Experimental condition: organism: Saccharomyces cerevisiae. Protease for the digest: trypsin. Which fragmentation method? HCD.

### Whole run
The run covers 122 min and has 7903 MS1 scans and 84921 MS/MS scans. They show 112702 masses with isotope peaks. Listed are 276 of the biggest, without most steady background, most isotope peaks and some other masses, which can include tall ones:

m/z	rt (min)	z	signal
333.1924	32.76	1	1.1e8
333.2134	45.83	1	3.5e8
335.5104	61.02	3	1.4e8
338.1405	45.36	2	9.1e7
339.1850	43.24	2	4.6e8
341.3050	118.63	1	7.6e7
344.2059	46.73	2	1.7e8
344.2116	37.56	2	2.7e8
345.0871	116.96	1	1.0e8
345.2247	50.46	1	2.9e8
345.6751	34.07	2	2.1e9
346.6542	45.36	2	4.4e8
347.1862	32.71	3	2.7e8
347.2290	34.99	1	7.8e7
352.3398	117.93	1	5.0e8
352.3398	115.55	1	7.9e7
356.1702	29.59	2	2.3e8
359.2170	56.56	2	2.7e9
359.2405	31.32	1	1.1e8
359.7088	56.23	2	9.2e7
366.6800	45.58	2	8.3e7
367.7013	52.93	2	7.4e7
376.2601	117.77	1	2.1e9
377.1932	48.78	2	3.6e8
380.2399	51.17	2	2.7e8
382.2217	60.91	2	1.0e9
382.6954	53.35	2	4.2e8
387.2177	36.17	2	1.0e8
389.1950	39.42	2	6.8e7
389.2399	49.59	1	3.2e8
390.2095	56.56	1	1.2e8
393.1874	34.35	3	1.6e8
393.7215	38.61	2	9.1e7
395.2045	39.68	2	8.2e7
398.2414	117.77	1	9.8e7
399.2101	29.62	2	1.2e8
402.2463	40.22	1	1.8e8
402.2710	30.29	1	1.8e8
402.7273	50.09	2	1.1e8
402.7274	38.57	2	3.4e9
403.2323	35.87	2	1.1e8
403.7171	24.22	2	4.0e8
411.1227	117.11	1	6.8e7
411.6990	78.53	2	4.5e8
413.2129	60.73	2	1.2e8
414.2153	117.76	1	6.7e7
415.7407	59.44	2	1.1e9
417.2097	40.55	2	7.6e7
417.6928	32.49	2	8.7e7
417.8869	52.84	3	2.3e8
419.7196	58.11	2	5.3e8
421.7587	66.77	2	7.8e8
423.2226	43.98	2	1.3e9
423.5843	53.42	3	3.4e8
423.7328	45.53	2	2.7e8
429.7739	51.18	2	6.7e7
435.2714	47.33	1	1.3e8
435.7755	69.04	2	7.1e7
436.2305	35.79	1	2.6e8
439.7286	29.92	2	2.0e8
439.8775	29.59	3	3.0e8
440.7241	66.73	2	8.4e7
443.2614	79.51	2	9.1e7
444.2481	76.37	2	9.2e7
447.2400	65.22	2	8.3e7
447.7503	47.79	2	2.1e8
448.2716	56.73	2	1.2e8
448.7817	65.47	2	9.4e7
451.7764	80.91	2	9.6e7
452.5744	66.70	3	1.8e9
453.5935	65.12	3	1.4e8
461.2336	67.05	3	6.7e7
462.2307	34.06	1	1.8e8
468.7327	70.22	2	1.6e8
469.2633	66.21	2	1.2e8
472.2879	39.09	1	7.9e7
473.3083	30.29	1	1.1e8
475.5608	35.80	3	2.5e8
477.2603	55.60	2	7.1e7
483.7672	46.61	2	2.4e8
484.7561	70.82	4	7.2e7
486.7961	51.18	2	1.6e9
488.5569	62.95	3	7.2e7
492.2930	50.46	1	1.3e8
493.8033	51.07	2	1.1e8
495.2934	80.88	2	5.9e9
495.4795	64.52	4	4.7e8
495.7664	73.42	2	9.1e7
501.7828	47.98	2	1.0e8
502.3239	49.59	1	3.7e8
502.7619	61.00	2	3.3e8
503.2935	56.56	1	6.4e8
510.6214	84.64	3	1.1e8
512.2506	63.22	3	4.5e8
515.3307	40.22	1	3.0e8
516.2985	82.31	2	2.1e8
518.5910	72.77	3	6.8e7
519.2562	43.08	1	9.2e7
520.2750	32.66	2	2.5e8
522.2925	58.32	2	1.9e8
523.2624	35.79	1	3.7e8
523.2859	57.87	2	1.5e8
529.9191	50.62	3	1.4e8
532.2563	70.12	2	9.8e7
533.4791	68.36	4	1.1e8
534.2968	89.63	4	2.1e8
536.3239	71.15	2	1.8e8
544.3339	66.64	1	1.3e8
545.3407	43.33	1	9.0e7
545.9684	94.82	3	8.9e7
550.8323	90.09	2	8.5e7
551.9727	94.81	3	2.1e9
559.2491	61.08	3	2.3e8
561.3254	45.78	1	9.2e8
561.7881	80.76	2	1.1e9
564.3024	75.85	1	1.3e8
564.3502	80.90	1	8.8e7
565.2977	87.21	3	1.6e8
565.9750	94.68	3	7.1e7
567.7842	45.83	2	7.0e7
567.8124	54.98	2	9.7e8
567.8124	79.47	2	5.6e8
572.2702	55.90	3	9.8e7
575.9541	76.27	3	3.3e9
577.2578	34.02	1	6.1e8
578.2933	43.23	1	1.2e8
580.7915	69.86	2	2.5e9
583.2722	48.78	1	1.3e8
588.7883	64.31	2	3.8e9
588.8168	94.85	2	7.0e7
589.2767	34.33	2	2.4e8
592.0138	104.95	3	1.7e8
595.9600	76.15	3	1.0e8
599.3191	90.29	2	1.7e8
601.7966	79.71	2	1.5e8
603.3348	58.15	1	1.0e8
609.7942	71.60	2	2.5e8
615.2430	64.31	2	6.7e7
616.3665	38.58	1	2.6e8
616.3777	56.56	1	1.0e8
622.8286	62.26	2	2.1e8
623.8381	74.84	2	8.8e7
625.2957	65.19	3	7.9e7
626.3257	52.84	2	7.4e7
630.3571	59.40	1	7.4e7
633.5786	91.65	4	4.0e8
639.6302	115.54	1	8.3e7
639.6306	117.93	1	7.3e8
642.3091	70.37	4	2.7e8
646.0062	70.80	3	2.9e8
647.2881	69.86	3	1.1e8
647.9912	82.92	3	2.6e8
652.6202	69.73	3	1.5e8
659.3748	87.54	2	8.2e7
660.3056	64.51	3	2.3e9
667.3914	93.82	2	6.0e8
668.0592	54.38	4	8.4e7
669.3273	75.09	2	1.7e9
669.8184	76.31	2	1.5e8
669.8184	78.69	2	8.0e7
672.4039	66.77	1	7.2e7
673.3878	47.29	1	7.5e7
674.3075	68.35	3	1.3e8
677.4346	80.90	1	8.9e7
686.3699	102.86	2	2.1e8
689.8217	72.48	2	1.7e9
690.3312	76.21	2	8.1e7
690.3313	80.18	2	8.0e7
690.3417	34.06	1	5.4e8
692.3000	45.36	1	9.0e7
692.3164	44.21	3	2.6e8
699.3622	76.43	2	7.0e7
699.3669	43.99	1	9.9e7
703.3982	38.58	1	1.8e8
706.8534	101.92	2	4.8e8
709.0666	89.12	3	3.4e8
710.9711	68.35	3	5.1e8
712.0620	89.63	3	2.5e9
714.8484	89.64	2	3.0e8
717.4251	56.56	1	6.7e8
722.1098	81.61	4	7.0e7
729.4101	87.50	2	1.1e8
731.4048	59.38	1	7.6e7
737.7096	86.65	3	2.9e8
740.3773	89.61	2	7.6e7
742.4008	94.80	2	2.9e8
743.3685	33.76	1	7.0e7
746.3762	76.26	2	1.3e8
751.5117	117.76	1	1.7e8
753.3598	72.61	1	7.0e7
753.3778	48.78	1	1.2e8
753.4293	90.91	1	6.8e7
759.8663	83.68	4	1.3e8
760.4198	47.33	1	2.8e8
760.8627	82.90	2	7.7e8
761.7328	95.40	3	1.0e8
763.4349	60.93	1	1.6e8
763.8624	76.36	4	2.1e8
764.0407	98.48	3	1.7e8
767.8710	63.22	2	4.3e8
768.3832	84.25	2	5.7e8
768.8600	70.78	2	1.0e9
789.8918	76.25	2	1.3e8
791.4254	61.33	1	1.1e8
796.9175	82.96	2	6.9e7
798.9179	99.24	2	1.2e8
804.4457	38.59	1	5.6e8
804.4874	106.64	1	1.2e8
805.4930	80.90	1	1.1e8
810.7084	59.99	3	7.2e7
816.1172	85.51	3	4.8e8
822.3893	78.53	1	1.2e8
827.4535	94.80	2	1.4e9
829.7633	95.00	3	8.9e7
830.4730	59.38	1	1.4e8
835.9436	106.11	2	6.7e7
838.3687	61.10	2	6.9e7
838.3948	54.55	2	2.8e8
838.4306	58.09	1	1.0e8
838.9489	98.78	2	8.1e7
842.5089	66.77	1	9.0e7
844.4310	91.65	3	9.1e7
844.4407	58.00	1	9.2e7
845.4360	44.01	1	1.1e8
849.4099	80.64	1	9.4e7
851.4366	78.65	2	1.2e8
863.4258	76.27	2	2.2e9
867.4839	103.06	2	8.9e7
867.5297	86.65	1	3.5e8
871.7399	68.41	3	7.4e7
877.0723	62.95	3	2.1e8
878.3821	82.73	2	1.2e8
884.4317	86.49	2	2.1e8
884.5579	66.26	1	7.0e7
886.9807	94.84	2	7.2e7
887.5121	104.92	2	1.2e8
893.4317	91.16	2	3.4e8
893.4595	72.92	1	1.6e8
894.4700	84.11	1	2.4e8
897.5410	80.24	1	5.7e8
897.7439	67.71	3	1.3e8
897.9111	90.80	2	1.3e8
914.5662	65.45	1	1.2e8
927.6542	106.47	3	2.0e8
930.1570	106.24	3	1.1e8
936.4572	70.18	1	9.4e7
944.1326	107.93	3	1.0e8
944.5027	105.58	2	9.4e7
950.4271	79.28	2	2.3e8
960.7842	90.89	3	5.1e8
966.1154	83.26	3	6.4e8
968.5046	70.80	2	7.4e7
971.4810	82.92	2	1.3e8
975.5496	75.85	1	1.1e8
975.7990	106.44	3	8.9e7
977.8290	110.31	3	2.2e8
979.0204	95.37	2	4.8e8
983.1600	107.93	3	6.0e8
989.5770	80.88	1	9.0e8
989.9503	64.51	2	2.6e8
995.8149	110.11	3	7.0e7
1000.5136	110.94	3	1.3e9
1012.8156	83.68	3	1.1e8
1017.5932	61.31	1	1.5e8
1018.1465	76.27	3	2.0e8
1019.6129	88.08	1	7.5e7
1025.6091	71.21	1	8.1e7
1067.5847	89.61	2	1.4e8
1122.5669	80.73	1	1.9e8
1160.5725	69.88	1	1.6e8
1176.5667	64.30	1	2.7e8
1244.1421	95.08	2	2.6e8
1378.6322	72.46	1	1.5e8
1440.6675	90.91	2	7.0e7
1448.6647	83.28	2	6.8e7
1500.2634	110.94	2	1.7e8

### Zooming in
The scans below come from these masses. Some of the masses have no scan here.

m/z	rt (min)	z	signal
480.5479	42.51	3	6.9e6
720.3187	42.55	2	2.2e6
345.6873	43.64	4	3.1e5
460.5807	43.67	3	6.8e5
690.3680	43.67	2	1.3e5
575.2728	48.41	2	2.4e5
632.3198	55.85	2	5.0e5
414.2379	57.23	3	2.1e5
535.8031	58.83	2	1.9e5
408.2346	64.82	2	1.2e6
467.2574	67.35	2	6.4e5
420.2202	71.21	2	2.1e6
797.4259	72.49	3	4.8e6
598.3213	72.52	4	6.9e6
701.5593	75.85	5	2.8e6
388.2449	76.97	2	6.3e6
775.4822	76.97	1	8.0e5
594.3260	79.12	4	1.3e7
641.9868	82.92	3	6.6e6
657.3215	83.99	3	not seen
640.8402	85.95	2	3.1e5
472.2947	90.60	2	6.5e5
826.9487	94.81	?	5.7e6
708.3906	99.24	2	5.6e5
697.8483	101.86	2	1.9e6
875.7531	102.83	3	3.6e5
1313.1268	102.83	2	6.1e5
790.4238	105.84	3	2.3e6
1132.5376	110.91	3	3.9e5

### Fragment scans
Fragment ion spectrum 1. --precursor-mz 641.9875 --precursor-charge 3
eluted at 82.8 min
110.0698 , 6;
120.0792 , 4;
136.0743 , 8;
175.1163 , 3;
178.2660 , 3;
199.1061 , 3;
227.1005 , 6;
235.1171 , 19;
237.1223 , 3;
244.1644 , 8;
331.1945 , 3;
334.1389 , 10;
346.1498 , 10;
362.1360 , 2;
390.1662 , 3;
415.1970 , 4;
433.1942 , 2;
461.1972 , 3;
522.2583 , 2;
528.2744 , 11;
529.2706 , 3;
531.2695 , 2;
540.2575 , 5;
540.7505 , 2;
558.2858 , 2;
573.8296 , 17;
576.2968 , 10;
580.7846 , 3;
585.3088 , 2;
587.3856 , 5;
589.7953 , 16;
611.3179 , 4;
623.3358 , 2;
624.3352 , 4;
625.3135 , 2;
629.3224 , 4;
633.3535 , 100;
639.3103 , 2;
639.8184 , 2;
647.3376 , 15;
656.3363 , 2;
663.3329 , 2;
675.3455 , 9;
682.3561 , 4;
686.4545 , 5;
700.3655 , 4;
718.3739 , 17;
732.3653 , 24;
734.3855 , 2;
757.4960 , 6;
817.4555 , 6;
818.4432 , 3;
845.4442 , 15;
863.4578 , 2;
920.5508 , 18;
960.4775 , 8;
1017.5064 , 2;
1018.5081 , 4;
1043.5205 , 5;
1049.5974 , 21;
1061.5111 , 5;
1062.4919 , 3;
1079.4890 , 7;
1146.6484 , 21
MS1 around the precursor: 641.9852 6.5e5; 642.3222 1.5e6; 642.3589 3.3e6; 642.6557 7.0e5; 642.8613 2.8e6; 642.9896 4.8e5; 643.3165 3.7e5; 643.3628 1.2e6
Proposed peptides: no peptide assigned

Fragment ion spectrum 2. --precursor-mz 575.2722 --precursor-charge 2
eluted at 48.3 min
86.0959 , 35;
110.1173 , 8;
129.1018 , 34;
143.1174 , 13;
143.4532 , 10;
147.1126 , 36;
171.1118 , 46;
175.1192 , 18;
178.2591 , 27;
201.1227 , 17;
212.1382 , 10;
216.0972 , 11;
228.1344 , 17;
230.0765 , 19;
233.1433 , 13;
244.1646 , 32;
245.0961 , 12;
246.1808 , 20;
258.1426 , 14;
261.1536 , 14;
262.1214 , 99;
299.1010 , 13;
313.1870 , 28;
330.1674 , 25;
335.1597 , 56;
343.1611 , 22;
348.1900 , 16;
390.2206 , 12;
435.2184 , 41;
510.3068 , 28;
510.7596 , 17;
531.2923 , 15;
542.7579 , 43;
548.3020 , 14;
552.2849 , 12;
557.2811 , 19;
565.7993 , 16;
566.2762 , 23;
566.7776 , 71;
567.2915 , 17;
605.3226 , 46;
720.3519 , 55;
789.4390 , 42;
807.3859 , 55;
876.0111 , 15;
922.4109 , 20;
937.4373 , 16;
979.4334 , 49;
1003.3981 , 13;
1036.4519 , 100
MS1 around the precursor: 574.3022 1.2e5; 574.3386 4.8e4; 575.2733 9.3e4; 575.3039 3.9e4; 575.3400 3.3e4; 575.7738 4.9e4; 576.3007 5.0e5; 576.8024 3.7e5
Proposed peptides:
1. LGGDSN(+0.98)GISSGGK	high
Fragment annotation:
86.0959 imm L/I
129.1018 y1-H2O+
143.1174 a2+
147.1126 y1+
171.1118 b2+
201.1227 internal-IS
228.1344 b3+
230.0765 internal-GGD
258.1426 internal-GIS
261.1536 y3+
343.1611 b4+
348.1900 y4+
435.2184 y5+
548.3020 y6+
605.3226 y7+
720.3519 y8+
807.3859 y9+
922.4109 y10+
979.4334 y11+
1036.4519 y12+

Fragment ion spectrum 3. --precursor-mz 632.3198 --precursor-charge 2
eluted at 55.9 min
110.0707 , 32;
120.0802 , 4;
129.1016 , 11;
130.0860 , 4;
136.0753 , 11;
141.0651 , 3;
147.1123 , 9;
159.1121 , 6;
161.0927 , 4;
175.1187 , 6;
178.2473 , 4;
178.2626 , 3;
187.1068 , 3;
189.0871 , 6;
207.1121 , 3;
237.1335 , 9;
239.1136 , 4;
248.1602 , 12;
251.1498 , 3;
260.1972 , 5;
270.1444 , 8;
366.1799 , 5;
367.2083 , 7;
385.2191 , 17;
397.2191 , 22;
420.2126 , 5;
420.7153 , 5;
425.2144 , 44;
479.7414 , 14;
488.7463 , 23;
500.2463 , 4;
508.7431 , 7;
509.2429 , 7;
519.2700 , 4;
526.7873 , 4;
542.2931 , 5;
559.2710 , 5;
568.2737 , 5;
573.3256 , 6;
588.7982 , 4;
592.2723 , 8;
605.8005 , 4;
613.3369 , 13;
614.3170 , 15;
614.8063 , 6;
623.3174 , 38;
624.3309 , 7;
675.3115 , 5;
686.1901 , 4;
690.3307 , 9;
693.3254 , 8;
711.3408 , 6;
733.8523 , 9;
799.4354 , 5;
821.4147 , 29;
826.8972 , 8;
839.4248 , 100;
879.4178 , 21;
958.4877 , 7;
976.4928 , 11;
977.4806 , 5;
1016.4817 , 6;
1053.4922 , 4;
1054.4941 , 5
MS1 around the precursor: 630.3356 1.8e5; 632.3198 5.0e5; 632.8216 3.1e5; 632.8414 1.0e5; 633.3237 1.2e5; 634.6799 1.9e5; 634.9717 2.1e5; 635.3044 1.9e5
Proposed peptides:
1. STVHPEIDHTK	high
Fragment annotation:
110.0707 imm H
129.1016 y1-H2O+
130.0860 y1-NH3+
147.1123 y1+
161.0927 a2+
189.0871 b2+
237.1335 internal-VH
239.1136 internal-HT
248.1602 y2+
270.1444 b3-H2O+
366.1799 internal-IDH
367.2083 y3-H2O+
385.2191 y3+
397.2191 a4+
420.2126 y7++
420.7153 y7++ isotope
425.2144 b4+
479.7414 y8-H2O++
488.7463 y8++
500.2463 y4+
508.7431 b9++
509.2429 b9++ isotope
559.2710 b10++
588.7982 y10++
592.2723 internal-PEIDH
613.3369 y5+
623.3174 prec-H2O++
821.4147 y7-H2O+
839.4248 y7+
879.4178 b8+
976.4928 y8+
1016.4817 b9+

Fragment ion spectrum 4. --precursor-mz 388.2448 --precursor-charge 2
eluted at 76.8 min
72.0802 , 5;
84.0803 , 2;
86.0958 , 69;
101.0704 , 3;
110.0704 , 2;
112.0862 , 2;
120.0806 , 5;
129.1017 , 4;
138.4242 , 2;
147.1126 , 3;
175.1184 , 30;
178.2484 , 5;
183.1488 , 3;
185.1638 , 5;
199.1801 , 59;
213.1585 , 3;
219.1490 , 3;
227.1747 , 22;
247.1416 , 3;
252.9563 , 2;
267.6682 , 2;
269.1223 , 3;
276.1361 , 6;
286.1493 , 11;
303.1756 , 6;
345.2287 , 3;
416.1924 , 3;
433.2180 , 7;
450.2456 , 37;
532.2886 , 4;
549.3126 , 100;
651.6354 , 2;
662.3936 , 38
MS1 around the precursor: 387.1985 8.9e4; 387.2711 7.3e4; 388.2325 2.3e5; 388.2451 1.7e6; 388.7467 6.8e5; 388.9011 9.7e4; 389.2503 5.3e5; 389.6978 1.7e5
Proposed peptides:
1. LLVFGAR	fairly high
Fragment annotation:
72.0802 imm V
86.0958 imm L/I
112.0862 imm R-NH3
120.0806 imm F
175.1184 y1+
185.1638 internal-LV-CO
199.1801 a2+
213.1585 internal-LV
219.1490 internal-VF-CO
227.1747 b2+
247.1416 internal-VF
286.1493 y3-NH3+
303.1756 y3+
433.2180 y4-NH3+
450.2456 y4+
532.2886 y5-NH3+
549.3126 y5+
662.3936 y6+

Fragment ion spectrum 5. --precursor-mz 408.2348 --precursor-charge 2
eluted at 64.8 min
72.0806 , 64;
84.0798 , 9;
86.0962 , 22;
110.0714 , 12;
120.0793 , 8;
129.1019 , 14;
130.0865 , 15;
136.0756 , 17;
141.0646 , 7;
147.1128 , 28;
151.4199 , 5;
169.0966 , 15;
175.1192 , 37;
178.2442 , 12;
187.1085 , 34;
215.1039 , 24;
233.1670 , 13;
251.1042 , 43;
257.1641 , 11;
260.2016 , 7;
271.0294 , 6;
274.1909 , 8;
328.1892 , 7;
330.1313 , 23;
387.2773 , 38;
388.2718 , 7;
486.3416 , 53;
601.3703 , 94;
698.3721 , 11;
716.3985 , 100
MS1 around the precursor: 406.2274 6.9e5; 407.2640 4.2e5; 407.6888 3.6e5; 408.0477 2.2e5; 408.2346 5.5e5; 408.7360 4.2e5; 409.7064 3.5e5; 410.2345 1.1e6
Proposed peptides:
1. VDDVLVR	high
Fragment annotation:
72.0806 imm V
86.0962 imm L/I
175.1192 y1+
187.1085 a2+
215.1039 b2+
257.1641 y2-NH3+
274.1909 y2+
328.1892 internal-DVL
330.1313 b3+
387.2773 y3+
486.3416 y4+
601.3703 y5+
716.3985 y6+

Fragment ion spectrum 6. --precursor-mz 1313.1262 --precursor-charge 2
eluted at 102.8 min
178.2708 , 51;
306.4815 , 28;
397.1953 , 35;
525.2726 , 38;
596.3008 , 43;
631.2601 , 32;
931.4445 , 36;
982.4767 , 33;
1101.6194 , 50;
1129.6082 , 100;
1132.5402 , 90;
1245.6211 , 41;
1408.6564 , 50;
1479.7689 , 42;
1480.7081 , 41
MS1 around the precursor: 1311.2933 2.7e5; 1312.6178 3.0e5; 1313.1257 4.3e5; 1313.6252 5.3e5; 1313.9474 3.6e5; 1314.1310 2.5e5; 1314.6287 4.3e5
Proposed peptides:
1. GVTNFEVGDQVAYISNSTFAQYSK	fairly high
Fragment annotation:
525.2726 y4+
596.3008 y5+
631.2601 b6-NH3+
931.4445 y8+
1132.5402 y10+
1245.6211 y11+
1408.6564 y12+

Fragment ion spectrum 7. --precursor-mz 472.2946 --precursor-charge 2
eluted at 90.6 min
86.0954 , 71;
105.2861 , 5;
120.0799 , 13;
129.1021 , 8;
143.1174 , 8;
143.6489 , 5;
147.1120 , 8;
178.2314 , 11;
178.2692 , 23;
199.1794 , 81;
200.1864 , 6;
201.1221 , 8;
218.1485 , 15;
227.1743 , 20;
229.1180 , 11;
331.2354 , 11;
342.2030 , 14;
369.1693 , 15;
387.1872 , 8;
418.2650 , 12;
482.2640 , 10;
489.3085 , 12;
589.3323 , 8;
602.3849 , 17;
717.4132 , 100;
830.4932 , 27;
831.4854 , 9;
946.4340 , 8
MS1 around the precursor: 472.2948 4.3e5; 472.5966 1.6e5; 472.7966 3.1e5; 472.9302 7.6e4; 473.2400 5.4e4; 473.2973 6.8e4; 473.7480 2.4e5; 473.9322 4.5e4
Proposed peptides:
1. LLDLASIAK	high
Fragment annotation:
86.0954 imm L/I
129.1021 y1-H2O+
147.1120 y1+
199.1794 a2+
201.1221 y2-NH3+
218.1485 y2+
227.1743 b2+
229.1180 internal-LD
331.2354 y3+
342.2030 b3+
387.1872 internal-DLAS
418.2650 y4+
489.3085 y5+
602.3849 y6+
717.4132 y7+
830.4932 y8+

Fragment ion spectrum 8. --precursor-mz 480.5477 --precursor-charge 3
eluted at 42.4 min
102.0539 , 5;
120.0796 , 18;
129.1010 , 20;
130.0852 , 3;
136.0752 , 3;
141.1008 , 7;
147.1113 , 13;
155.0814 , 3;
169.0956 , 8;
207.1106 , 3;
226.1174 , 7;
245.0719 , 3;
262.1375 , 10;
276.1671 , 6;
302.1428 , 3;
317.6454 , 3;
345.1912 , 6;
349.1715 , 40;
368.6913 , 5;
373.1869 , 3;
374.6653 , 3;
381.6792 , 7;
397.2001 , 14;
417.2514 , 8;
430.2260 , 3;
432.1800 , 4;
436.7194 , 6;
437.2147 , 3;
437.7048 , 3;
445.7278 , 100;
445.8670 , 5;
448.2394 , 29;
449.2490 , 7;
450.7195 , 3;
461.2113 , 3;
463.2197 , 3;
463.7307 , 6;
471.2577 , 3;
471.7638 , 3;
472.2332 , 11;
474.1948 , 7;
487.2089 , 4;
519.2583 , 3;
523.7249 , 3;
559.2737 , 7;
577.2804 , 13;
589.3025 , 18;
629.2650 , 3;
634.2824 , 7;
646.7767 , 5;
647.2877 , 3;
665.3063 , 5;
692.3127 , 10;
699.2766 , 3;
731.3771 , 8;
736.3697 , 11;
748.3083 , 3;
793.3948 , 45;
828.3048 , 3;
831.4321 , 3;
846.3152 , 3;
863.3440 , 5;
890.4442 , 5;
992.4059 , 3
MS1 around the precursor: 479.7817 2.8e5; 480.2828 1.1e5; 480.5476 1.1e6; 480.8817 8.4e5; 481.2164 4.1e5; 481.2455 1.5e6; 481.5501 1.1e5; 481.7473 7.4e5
Proposed peptides:
1. FKNEDNDEVSDK	high
Fragment annotation:
102.0539 imm E
120.0796 imm F
129.1010 y1-H2O+
130.0852 y1-NH3+
147.1113 y1+
262.1375 y2+
276.1671 b2+
317.6454 b5++
349.1715 y3+
373.1869 b3-NH3+
374.6653 b6++
430.2260 y4-H2O+
432.1800 b7++
448.2394 y4+
519.2583 b4+
559.2737 y5-H2O+
577.2804 y5+
634.2824 b5+
646.7767 y11++
692.3127 y6+
846.3152 b7-NH3+
863.3440 b7+
992.4059 b8+
Probably co-isolated: APGFGDNRK, 2+, precursor 481.25. Ions: b2+ 169.0956, b3+ 226.1174, y5+ 589.3025, y6+ 736.3697, y7+ 793.3948, y8+ 890.4442

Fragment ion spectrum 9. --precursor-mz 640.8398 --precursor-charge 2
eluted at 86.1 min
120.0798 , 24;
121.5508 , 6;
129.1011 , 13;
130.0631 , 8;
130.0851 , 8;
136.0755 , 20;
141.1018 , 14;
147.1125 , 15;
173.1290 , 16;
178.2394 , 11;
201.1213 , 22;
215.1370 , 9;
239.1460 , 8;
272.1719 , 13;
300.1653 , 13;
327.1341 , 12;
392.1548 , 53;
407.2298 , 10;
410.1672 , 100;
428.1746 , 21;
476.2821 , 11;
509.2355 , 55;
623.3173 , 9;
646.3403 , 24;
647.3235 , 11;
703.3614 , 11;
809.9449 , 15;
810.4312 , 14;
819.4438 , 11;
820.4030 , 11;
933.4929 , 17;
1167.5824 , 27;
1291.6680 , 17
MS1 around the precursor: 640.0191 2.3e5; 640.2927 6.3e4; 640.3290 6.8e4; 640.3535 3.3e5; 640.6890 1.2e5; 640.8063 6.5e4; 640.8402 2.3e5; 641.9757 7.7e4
Proposed peptides:
1. ISFNTEISLEK	fairly high
Fragment annotation:
120.0798 imm F
129.1011 y1-H2O+
130.0851 y1-NH3+
147.1125 y1+
173.1290 a2+
201.1213 b2+
819.4438 y7+
933.4929 y8+
1167.5824 y10+

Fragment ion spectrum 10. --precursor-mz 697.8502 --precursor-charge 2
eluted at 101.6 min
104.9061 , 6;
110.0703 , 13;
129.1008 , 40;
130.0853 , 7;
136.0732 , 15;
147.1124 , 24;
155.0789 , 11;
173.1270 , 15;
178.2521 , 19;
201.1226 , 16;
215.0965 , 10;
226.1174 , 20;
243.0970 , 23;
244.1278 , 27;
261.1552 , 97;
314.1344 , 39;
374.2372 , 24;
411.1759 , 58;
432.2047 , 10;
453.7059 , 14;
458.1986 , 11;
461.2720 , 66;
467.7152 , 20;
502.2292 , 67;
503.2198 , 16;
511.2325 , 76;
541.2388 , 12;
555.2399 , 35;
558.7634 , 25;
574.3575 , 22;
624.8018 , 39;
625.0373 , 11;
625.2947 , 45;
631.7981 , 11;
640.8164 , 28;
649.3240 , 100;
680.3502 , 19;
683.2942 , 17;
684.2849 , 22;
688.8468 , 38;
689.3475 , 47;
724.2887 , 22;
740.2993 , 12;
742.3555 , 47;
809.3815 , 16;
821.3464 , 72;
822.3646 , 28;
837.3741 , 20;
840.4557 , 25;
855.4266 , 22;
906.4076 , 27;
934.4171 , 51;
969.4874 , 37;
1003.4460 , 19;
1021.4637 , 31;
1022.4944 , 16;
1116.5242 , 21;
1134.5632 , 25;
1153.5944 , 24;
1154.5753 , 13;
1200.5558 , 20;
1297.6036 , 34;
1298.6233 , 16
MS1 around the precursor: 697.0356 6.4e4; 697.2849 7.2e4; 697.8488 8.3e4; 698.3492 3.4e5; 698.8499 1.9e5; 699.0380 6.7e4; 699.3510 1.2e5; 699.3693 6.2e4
Proposed peptides:
1. PPGTSDEHISINK	high
Fragment annotation:
110.0703 imm H
129.1008 y1-H2O+
130.0853 y1-NH3+
147.1124 y1+
173.1270 internal-IS-CO
201.1226 internal-IS
244.1278 y2-NH3+
261.1552 y2+
374.2372 y3+
411.1759 b8++
461.2720 y4+
467.7152 b9++
502.2292 b10-H2O++
511.2325 b10++
555.2399 b6+
558.7634 b11-H2O++
574.3575 y5+
624.8018 b12++
640.8164 y12-NH3++
649.3240 y12++
684.2849 b7+
688.8468 prec-H2O++
689.3475 prec-NH3++
821.3464 b8+
840.4557 y7+
934.4171 b9+
1003.4460 b10-H2O+
1021.4637 b10+
1116.5242 b11-H2O+

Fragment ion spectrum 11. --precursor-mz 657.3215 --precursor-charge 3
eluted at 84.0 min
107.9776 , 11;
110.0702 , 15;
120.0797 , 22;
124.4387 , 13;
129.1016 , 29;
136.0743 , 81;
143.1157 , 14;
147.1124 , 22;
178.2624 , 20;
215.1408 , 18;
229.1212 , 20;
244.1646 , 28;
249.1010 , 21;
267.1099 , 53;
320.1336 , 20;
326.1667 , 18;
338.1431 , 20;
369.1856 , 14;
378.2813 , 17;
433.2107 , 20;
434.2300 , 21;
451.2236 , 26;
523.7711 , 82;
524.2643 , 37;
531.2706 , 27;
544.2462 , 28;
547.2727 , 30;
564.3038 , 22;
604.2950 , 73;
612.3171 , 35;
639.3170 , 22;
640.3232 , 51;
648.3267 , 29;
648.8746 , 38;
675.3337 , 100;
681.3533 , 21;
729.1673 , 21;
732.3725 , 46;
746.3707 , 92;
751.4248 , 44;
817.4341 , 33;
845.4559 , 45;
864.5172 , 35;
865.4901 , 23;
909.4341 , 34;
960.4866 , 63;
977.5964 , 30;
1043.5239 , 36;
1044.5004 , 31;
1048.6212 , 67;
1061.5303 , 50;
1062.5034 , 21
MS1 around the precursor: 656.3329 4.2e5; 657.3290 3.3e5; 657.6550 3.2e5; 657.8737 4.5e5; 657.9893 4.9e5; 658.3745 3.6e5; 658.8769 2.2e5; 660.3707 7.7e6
Proposed peptides:
1. REEIFGLDTYAAGS(+27.99)TSPK	low
2. REEIFGLDTYAAGSTS(+27.99)PK	low
3. REEIFGLDTYAAGST(+27.99)SPK	very low
Fragment annotation, assuming the first:
120.0797 imm F
129.1016 y1-H2O+
136.0743 imm Y
147.1124 y1+
229.1212 internal-LD
244.1646 y2+
433.2107 internal-FGLD
531.2706 b9++
547.2727 y5+
604.2950 y6+
639.3170 b11-H2O++
648.3267 b11++
732.3725 b6+
746.3707 y8+
845.4559 b7+
909.4341 y9+
960.4866 b8+
1043.5239 b9-H2O+
1044.5004 b9-NH3+
1061.5303 b9+

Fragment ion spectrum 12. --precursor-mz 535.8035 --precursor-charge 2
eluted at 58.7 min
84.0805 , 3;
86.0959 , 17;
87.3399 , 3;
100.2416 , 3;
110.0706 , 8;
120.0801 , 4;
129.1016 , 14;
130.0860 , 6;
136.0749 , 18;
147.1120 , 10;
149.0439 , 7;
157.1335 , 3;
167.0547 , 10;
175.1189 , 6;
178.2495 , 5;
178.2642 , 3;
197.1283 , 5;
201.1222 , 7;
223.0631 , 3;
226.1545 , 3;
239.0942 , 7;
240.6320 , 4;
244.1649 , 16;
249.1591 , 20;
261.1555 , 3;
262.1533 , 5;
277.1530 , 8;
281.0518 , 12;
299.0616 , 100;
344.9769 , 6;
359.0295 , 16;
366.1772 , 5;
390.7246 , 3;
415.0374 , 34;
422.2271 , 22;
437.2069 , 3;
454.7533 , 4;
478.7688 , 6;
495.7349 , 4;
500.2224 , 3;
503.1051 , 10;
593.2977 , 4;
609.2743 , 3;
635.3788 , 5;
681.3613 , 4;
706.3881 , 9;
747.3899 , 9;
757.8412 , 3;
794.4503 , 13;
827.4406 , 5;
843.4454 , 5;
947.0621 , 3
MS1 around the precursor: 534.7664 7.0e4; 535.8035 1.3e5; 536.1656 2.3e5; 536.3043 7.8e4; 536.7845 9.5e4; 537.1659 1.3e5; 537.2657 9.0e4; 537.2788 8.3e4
Proposed peptides:
1. YILNHSVPK	fairly high
Fragment annotation:
84.0805 imm K-NH3
86.0959 imm L/I
110.0706 imm H
129.1016 y1-H2O+
130.0860 y1-NH3+
136.0749 imm Y
147.1120 y1+
226.1545 y2-H2O+
244.1649 y2+
249.1591 a2+
277.1530 b2+
681.3613 y6+
794.4503 y7+
827.4406 b7+

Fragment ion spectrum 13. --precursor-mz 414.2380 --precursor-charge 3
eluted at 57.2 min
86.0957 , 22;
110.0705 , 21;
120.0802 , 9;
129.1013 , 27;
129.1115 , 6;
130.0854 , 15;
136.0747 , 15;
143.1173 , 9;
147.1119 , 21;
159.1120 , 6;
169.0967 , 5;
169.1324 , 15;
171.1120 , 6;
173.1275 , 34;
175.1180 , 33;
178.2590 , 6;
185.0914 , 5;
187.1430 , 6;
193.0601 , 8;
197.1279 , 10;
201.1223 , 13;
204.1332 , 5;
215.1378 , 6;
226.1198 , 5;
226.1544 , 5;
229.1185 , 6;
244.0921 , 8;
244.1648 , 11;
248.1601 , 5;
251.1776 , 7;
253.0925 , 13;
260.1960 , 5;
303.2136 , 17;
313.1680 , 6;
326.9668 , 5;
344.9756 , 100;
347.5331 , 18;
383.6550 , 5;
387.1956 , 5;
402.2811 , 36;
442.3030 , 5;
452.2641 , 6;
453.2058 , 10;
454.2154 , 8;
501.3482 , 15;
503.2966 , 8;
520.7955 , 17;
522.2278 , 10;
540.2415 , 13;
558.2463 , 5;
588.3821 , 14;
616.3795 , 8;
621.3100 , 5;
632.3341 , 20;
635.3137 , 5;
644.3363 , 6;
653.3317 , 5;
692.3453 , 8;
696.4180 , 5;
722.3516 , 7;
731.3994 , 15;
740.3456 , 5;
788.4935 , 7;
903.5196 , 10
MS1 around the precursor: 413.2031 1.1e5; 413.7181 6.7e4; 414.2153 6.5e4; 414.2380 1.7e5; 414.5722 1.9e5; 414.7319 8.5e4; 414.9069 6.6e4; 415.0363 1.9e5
Proposed peptides:
1. SLHDSLSVVKR	high
Fragment annotation:
86.0957 imm L/I
110.0705 imm H
129.1115 imm R
173.1275 a2+
175.1180 y1+
201.1223 b2+
251.1776 y4++
303.2136 y2+
347.5331 y9+++
402.2811 y3+
452.2641 y8++
453.2058 b4+
501.3482 y4+
520.7955 y9++
522.2278 b5-H2O+
540.2415 b5+
588.3821 y5+
635.3137 b6-H2O+
653.3317 b6+
722.3516 b7-H2O+
740.3456 b7+
788.4935 y7+
903.5196 y8+

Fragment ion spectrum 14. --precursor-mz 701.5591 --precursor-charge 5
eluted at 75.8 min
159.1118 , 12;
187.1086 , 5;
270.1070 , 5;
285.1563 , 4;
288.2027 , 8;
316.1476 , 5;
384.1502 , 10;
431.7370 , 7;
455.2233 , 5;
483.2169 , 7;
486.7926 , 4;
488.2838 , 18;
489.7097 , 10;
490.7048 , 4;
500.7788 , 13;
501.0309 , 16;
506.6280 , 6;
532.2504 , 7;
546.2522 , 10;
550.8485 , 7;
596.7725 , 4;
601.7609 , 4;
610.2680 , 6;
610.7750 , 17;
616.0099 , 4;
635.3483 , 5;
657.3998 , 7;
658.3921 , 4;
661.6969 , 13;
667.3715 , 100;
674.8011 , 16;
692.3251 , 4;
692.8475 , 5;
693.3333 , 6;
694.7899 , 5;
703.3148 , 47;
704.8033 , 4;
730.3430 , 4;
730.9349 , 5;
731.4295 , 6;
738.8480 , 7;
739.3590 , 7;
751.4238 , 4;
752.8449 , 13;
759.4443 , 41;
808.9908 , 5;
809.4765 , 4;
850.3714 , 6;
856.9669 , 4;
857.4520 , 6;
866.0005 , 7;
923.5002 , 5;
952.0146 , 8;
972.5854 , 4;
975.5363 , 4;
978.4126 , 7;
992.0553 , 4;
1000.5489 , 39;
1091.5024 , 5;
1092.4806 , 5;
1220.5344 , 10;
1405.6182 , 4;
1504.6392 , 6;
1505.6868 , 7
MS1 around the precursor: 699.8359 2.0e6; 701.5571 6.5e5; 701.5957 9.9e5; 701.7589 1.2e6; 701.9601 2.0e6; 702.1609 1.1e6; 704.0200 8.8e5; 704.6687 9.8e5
Proposed peptides:
1. SVEMHHEQLEQGVPGDNVGFNVKNVSVK(+28.03)EIR	medium
Fragment annotation:
159.1118 a2+
187.1086 b2+
270.1070 internal-PGD
285.1563 internal-QGV
288.2027 y2+
316.1476 b3+
384.1502 internal-PGDN
483.2169 internal-PGDNV
486.7926 y8++
489.7097 b8++
506.6280 y13+++
546.2522 b9++
550.8485 y9++
601.7609 b10-H2O++
610.7750 b10++
616.0099 y16+++
657.3998 y11++
667.3715 y18+++
674.8011 b11++
694.7899 b12-NH3++
703.3148 b12++
730.9349 y12++
752.8449 b13++
759.4443 y13++
808.9908 y14++
866.0005 y15++
923.5002 y16++
952.0146 y17++
972.5854 y8+
978.4126 b8+
992.0553 y18-NH3++
1000.5489 y18++
1091.5024 b9+
1220.5344 b10+
1405.6182 b12+

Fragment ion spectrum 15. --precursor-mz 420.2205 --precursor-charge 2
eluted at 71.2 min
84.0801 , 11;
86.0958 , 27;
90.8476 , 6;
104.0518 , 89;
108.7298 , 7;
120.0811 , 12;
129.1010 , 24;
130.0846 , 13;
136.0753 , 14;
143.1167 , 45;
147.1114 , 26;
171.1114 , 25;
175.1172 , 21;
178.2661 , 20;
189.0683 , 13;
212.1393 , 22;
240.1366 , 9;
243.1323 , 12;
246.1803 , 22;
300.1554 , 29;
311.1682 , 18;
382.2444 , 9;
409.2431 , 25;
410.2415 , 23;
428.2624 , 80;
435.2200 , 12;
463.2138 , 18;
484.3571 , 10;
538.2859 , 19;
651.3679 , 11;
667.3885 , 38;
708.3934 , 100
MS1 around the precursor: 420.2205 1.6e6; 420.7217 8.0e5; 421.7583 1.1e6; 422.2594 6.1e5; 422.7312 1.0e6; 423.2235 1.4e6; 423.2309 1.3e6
Proposed peptides:
1. MGLEYVK	high
Fragment annotation:
84.0801 imm K-NH3
86.0958 imm L/I
104.0518 imm M
129.1010 y1-H2O+
130.0846 y1-NH3+
136.0753 imm Y
143.1167 internal-GL-CO
147.1114 y1+
171.1114 internal-GL
189.0683 b2+
243.1323 internal-LE
246.1803 y2+
300.1554 internal-GLE
409.2431 y3+
463.2138 internal-GLEY
538.2859 y4+
651.3679 y5+
708.3934 y6+

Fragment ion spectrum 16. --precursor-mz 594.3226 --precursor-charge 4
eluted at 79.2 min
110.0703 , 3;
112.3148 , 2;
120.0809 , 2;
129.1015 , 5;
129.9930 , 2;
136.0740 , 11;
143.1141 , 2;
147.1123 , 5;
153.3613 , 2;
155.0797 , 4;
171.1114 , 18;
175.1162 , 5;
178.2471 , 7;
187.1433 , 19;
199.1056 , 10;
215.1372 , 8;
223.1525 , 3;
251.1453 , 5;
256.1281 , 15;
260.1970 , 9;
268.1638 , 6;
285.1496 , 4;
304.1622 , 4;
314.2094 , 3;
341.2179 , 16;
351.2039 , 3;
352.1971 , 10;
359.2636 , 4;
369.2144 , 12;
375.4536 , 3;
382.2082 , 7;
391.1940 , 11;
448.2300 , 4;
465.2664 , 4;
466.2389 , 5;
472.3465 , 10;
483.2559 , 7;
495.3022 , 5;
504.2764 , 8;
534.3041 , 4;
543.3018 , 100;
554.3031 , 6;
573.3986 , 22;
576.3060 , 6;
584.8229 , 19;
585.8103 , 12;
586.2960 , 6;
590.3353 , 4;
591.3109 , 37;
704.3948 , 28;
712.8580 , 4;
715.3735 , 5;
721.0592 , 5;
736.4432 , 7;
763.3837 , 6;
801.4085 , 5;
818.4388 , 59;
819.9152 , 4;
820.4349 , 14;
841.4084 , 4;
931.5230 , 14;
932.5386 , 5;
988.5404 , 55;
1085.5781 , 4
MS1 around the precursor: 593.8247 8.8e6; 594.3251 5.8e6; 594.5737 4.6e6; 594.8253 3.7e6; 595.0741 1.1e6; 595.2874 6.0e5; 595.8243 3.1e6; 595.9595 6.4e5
Proposed peptides:
1. TIHLTKPTKEEMDNYTLVLK	fairly high
Fragment annotation:
110.0703 imm H
129.1015 y1-H2O+
136.0740 imm Y
147.1123 y1+
187.1433 a2+
215.1372 b2+
260.1970 y2+
352.1971 b3+
359.2636 y3+
472.3465 y4+
573.3986 y5+
819.9152 b14++
Probably co-isolated: TPGLNLSISER, 2+, precursor 593.83. Ions: b2+ 199.1056, b3+ 256.1281, y2+ 304.1622, b4+ 369.2144, y3+ 391.1940, b5+ 483.2559, y4+ 504.2764, y5+ 591.3109, y6+ 704.3948, y7+ 818.4388, y8+ 931.5230, y9+ 988.5404

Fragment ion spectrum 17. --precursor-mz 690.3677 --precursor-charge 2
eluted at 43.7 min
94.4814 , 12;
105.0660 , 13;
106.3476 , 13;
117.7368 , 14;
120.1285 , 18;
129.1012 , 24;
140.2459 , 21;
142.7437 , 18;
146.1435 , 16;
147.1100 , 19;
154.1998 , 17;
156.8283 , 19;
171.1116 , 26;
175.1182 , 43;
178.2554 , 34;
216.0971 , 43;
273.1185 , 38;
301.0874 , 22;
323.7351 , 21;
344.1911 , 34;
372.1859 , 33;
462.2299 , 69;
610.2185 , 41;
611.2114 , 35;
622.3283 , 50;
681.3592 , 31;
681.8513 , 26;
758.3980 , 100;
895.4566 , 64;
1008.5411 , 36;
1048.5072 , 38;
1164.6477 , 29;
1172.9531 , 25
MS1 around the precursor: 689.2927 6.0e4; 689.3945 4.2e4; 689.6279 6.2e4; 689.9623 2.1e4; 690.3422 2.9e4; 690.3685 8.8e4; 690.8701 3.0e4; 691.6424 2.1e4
Proposed peptides:
1. SQGVIHPVDDGKK	high
Fragment annotation:
129.1012 y1-H2O+
147.1100 y1+
216.0971 b2+
273.1185 b3+
344.1911 a4+
372.1859 b4+
622.3283 b6+
681.3592 prec-H2O++
681.8513 prec-NH3++
758.3980 y7+
895.4566 y8+
1008.5411 y9+
1048.5072 b10+
1164.6477 y11+

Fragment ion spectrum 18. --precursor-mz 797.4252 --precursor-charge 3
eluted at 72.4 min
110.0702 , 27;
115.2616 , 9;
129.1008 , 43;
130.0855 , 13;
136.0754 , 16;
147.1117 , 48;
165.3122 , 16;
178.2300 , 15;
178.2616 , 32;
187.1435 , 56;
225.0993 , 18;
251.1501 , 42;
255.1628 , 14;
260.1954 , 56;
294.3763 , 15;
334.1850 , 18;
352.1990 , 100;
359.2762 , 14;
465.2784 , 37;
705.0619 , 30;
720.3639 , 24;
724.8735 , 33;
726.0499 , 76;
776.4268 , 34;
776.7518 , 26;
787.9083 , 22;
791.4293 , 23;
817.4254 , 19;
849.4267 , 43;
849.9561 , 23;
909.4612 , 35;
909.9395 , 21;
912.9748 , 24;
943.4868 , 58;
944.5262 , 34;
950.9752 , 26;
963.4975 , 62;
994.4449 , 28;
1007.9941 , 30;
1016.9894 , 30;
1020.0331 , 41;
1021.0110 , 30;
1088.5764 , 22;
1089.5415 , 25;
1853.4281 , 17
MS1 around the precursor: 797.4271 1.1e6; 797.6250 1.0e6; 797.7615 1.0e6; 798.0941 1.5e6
Relative to scan 16, this peptide measures about 15.99 Da heavier. The peaks in common include scan 16's b3+, y1+ and y2+.
Proposed peptides:
1. TIHLTKPTKEEM(+15.99)DNYTLVLK	fairly high
Fragment annotation:
110.0702 imm H
129.1008 y1-H2O+
130.0855 y1-NH3+
136.0754 imm Y
147.1117 y1+
187.1435 a2+
251.1501 internal-IH
260.1954 y2+
334.1850 b3-H2O+
352.1990 b3+
465.2784 b4+
726.0499 y18+++
791.4293 prec-H2O+++
912.9748 y15++
950.9752 b16-H2O++
963.4975 y16++
1007.9941 b17-NH3++
1020.0331 y17++
1088.5764 y18++

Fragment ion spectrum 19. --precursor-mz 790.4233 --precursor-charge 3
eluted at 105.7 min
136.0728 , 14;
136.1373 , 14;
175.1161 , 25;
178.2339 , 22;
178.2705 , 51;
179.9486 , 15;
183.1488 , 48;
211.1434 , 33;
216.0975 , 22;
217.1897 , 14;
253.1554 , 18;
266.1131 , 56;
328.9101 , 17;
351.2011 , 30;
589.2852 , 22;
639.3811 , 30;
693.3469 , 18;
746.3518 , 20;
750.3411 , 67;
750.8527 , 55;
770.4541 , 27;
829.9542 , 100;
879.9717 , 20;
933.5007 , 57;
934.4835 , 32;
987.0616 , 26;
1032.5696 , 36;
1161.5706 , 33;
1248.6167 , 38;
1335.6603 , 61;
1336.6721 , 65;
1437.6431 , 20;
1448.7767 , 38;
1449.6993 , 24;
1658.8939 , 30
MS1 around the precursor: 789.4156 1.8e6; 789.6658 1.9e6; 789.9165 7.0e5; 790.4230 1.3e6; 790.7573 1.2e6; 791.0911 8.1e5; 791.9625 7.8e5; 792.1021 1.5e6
Proposed peptides:
1. EGPLSQVPILSSEVYMTHIIR	fairly high
Fragment annotation:
136.0728 imm Y
175.1161 y1+
183.1488 internal-PL-CO
211.1434 internal-PL
216.0975 internal-SQ
266.1131 b3-H2O+
639.3811 y5+
693.3469 b7-H2O+
829.9542 y14++
933.5007 y7+
1032.5696 y8+
1248.6167 y10+
1335.6603 y11+
1336.6721 y11+ isotope
1448.7767 y12+
1658.8939 y14+

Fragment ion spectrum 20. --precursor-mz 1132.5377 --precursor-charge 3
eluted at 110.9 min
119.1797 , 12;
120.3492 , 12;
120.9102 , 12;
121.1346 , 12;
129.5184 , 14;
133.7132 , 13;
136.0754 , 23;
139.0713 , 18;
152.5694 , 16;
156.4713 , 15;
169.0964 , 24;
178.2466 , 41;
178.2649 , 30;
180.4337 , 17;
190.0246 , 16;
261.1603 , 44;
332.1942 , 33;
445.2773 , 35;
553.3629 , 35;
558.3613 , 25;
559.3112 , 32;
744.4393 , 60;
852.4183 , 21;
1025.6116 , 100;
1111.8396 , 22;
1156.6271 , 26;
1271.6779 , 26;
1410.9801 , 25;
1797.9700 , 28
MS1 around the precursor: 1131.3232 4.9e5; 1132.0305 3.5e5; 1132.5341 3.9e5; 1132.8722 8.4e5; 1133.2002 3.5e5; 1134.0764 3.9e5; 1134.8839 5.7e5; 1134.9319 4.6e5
Proposed peptides:
1. IFVFEFSM(+15.99)PSDTSGSAYNQDMPAIWLLNAK	low
Fragment annotation:
136.0754 imm Y
169.0964 internal-PA
261.1603 b2+
332.1942 y3+
445.2773 y4+
558.3613 y5+
744.4393 y6+
852.4183 b7-H2O+
1025.6116 y9+
1271.6779 y11+

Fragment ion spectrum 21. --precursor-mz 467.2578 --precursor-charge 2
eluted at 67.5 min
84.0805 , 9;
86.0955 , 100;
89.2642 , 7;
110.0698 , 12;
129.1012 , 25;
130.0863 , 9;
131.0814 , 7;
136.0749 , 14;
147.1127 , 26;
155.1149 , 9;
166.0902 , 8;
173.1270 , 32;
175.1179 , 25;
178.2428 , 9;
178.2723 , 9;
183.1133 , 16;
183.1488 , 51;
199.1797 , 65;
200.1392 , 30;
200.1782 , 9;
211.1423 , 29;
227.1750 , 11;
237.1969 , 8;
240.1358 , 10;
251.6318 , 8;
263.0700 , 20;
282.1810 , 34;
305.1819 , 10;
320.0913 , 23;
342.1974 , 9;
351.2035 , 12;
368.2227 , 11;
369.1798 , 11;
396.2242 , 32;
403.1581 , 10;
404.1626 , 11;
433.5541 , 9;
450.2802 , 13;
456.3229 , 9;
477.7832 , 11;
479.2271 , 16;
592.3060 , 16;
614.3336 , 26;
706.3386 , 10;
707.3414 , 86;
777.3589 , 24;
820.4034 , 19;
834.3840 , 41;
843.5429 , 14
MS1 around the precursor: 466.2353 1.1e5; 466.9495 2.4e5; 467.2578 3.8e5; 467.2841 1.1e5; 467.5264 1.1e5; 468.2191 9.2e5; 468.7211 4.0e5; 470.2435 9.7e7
Proposed peptides:
1. IIDIC[+71.0371]ASK	fairly high
Fragment annotation:
84.0805 imm K-NH3
86.0955 imm L/I
129.1012 y1-H2O+
130.0863 y1-NH3+
147.1127 y1+
199.1797 a2+
227.1750 b2+
305.1819 y3+
342.1974 b3+
479.2271 y4+
592.3060 y5+
707.3414 y6+

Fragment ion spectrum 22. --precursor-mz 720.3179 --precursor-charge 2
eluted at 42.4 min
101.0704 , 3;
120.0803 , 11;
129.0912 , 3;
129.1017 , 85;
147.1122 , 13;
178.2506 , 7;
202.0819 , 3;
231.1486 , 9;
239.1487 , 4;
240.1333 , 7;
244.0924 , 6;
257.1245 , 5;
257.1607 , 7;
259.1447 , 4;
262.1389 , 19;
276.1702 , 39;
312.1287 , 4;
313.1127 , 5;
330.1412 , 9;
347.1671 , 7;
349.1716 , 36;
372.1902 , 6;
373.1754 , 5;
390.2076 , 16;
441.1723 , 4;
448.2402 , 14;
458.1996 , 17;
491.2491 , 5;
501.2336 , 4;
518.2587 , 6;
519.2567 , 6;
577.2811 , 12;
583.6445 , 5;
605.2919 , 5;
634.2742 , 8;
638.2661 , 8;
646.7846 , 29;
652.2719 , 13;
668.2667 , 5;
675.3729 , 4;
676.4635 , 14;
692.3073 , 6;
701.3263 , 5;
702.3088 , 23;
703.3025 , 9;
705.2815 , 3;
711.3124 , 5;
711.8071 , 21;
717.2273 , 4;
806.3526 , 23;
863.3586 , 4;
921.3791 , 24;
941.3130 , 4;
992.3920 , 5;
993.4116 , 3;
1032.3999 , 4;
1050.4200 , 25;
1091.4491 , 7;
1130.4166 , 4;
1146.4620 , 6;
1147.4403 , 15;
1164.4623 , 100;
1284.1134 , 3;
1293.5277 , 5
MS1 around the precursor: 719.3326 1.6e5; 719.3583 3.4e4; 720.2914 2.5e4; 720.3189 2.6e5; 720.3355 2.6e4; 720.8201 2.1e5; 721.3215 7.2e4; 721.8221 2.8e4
Same neutral mass as scan 8, in a different charge state and at about the same time. The peaks in common include that scan's b8+, y1+, y2+, y3+, y4+, y5+, y6+ and y11++.
Proposed peptides:
1. FKNEDNDEVSDK	high
Fragment annotation:
120.0803 imm F
129.1017 y1-H2O+
147.1122 y1+
244.0924 internal-NE
259.1447 b2-NH3+
262.1389 y2+
276.1702 b2+
349.1716 y3+
390.2076 b3+
448.2402 y4+
519.2567 b4+
577.2811 y5+
634.2742 b5+
638.2661 b11-H2O++
646.7846 y11++
692.3073 y6+
711.3124 prec-H2O++
711.8071 prec-NH3++
806.3526 y7+
863.3586 b7+
921.3791 y8+
992.3920 b8+
1032.3999 y9-H2O+
1050.4200 y9+
1091.4491 b9+
1146.4620 y10-H2O+
1147.4403 y10-NH3+
1164.4623 y10+
1293.5277 b11+

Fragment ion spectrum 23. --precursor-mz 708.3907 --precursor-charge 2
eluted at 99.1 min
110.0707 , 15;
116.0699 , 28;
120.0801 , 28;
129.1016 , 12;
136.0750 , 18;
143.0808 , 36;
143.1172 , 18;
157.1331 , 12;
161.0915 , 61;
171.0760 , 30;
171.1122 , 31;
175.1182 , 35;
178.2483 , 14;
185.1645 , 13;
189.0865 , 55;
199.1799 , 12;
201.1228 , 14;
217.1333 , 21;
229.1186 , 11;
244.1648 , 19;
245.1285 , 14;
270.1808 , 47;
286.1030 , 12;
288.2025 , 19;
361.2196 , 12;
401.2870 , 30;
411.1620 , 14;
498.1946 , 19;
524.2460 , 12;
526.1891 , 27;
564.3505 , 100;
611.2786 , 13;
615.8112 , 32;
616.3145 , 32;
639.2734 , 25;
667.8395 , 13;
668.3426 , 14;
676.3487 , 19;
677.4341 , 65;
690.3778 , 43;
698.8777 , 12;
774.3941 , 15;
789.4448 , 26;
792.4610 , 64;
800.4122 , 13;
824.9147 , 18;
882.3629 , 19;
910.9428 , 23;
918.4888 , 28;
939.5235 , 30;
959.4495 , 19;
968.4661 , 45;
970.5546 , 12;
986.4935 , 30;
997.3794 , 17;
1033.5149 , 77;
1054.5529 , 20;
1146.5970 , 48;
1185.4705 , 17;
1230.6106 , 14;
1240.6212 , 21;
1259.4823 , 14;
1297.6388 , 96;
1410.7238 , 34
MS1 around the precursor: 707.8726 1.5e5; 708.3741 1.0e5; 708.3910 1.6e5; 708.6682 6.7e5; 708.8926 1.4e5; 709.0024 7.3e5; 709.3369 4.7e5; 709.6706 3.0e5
Proposed peptides:
1. GIVLDEVTEVSVR	high
Fragment annotation:
143.1172 a2+
171.1122 b2+
175.1182 y1+
270.1808 b3+
361.2196 y3+
690.3778 y6+
789.4448 y7+
918.4888 y8+
1033.5149 y9+
1146.5970 y10+

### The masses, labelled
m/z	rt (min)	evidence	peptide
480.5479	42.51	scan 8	FKNEDNDEVSDK
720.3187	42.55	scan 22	FKNEDNDEVSDK
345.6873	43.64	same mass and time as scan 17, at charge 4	SQGVIHPVDDGKK
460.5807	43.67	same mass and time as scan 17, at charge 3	SQGVIHPVDDGKK
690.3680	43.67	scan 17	SQGVIHPVDDGKK
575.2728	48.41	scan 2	LGGDSN(+0.98)GISSGGK
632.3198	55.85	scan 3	STVHPEIDHTK
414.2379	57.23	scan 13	SLHDSLSVVKR
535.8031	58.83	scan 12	YILNHSVPK
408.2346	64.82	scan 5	VDDVLVR
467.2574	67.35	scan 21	IIDIC[+71.0371]ASK
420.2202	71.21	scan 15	MGLEYVK
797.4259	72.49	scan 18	TIHLTKPTKEEM(+15.99)DNYTLVLK
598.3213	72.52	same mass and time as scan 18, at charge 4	TIHLTKPTKEEM(+15.99)DNYTLVLK
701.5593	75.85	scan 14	SVEMHHEQLEQGVPGDNVGFNVKNVSVK(+28.03)EIR (uncertain)
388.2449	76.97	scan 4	LLVFGAR
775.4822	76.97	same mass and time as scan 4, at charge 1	LLVFGAR
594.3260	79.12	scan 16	TIHLTKPTKEEMDNYTLVLK
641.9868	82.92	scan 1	unknown
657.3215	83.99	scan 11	REEIFGLDTYAAGS(+27.99)TSPK (site uncertain)
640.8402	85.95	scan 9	ISFNTEISLEK
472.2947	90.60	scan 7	LLDLASIAK
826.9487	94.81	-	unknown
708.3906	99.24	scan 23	GIVLDEVTEVSVR
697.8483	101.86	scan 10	PPGTSDEHISINK
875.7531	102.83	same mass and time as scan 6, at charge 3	GVTNFEVGDQVAYISNSTFAQYSK
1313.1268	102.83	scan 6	GVTNFEVGDQVAYISNSTFAQYSK
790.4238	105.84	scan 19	EGPLSQVPILSSEVYMTHIIR
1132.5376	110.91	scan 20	IFVFEFSM(+15.99)PSDTSGSAYNQDMPAIWLLNAK (uncertain)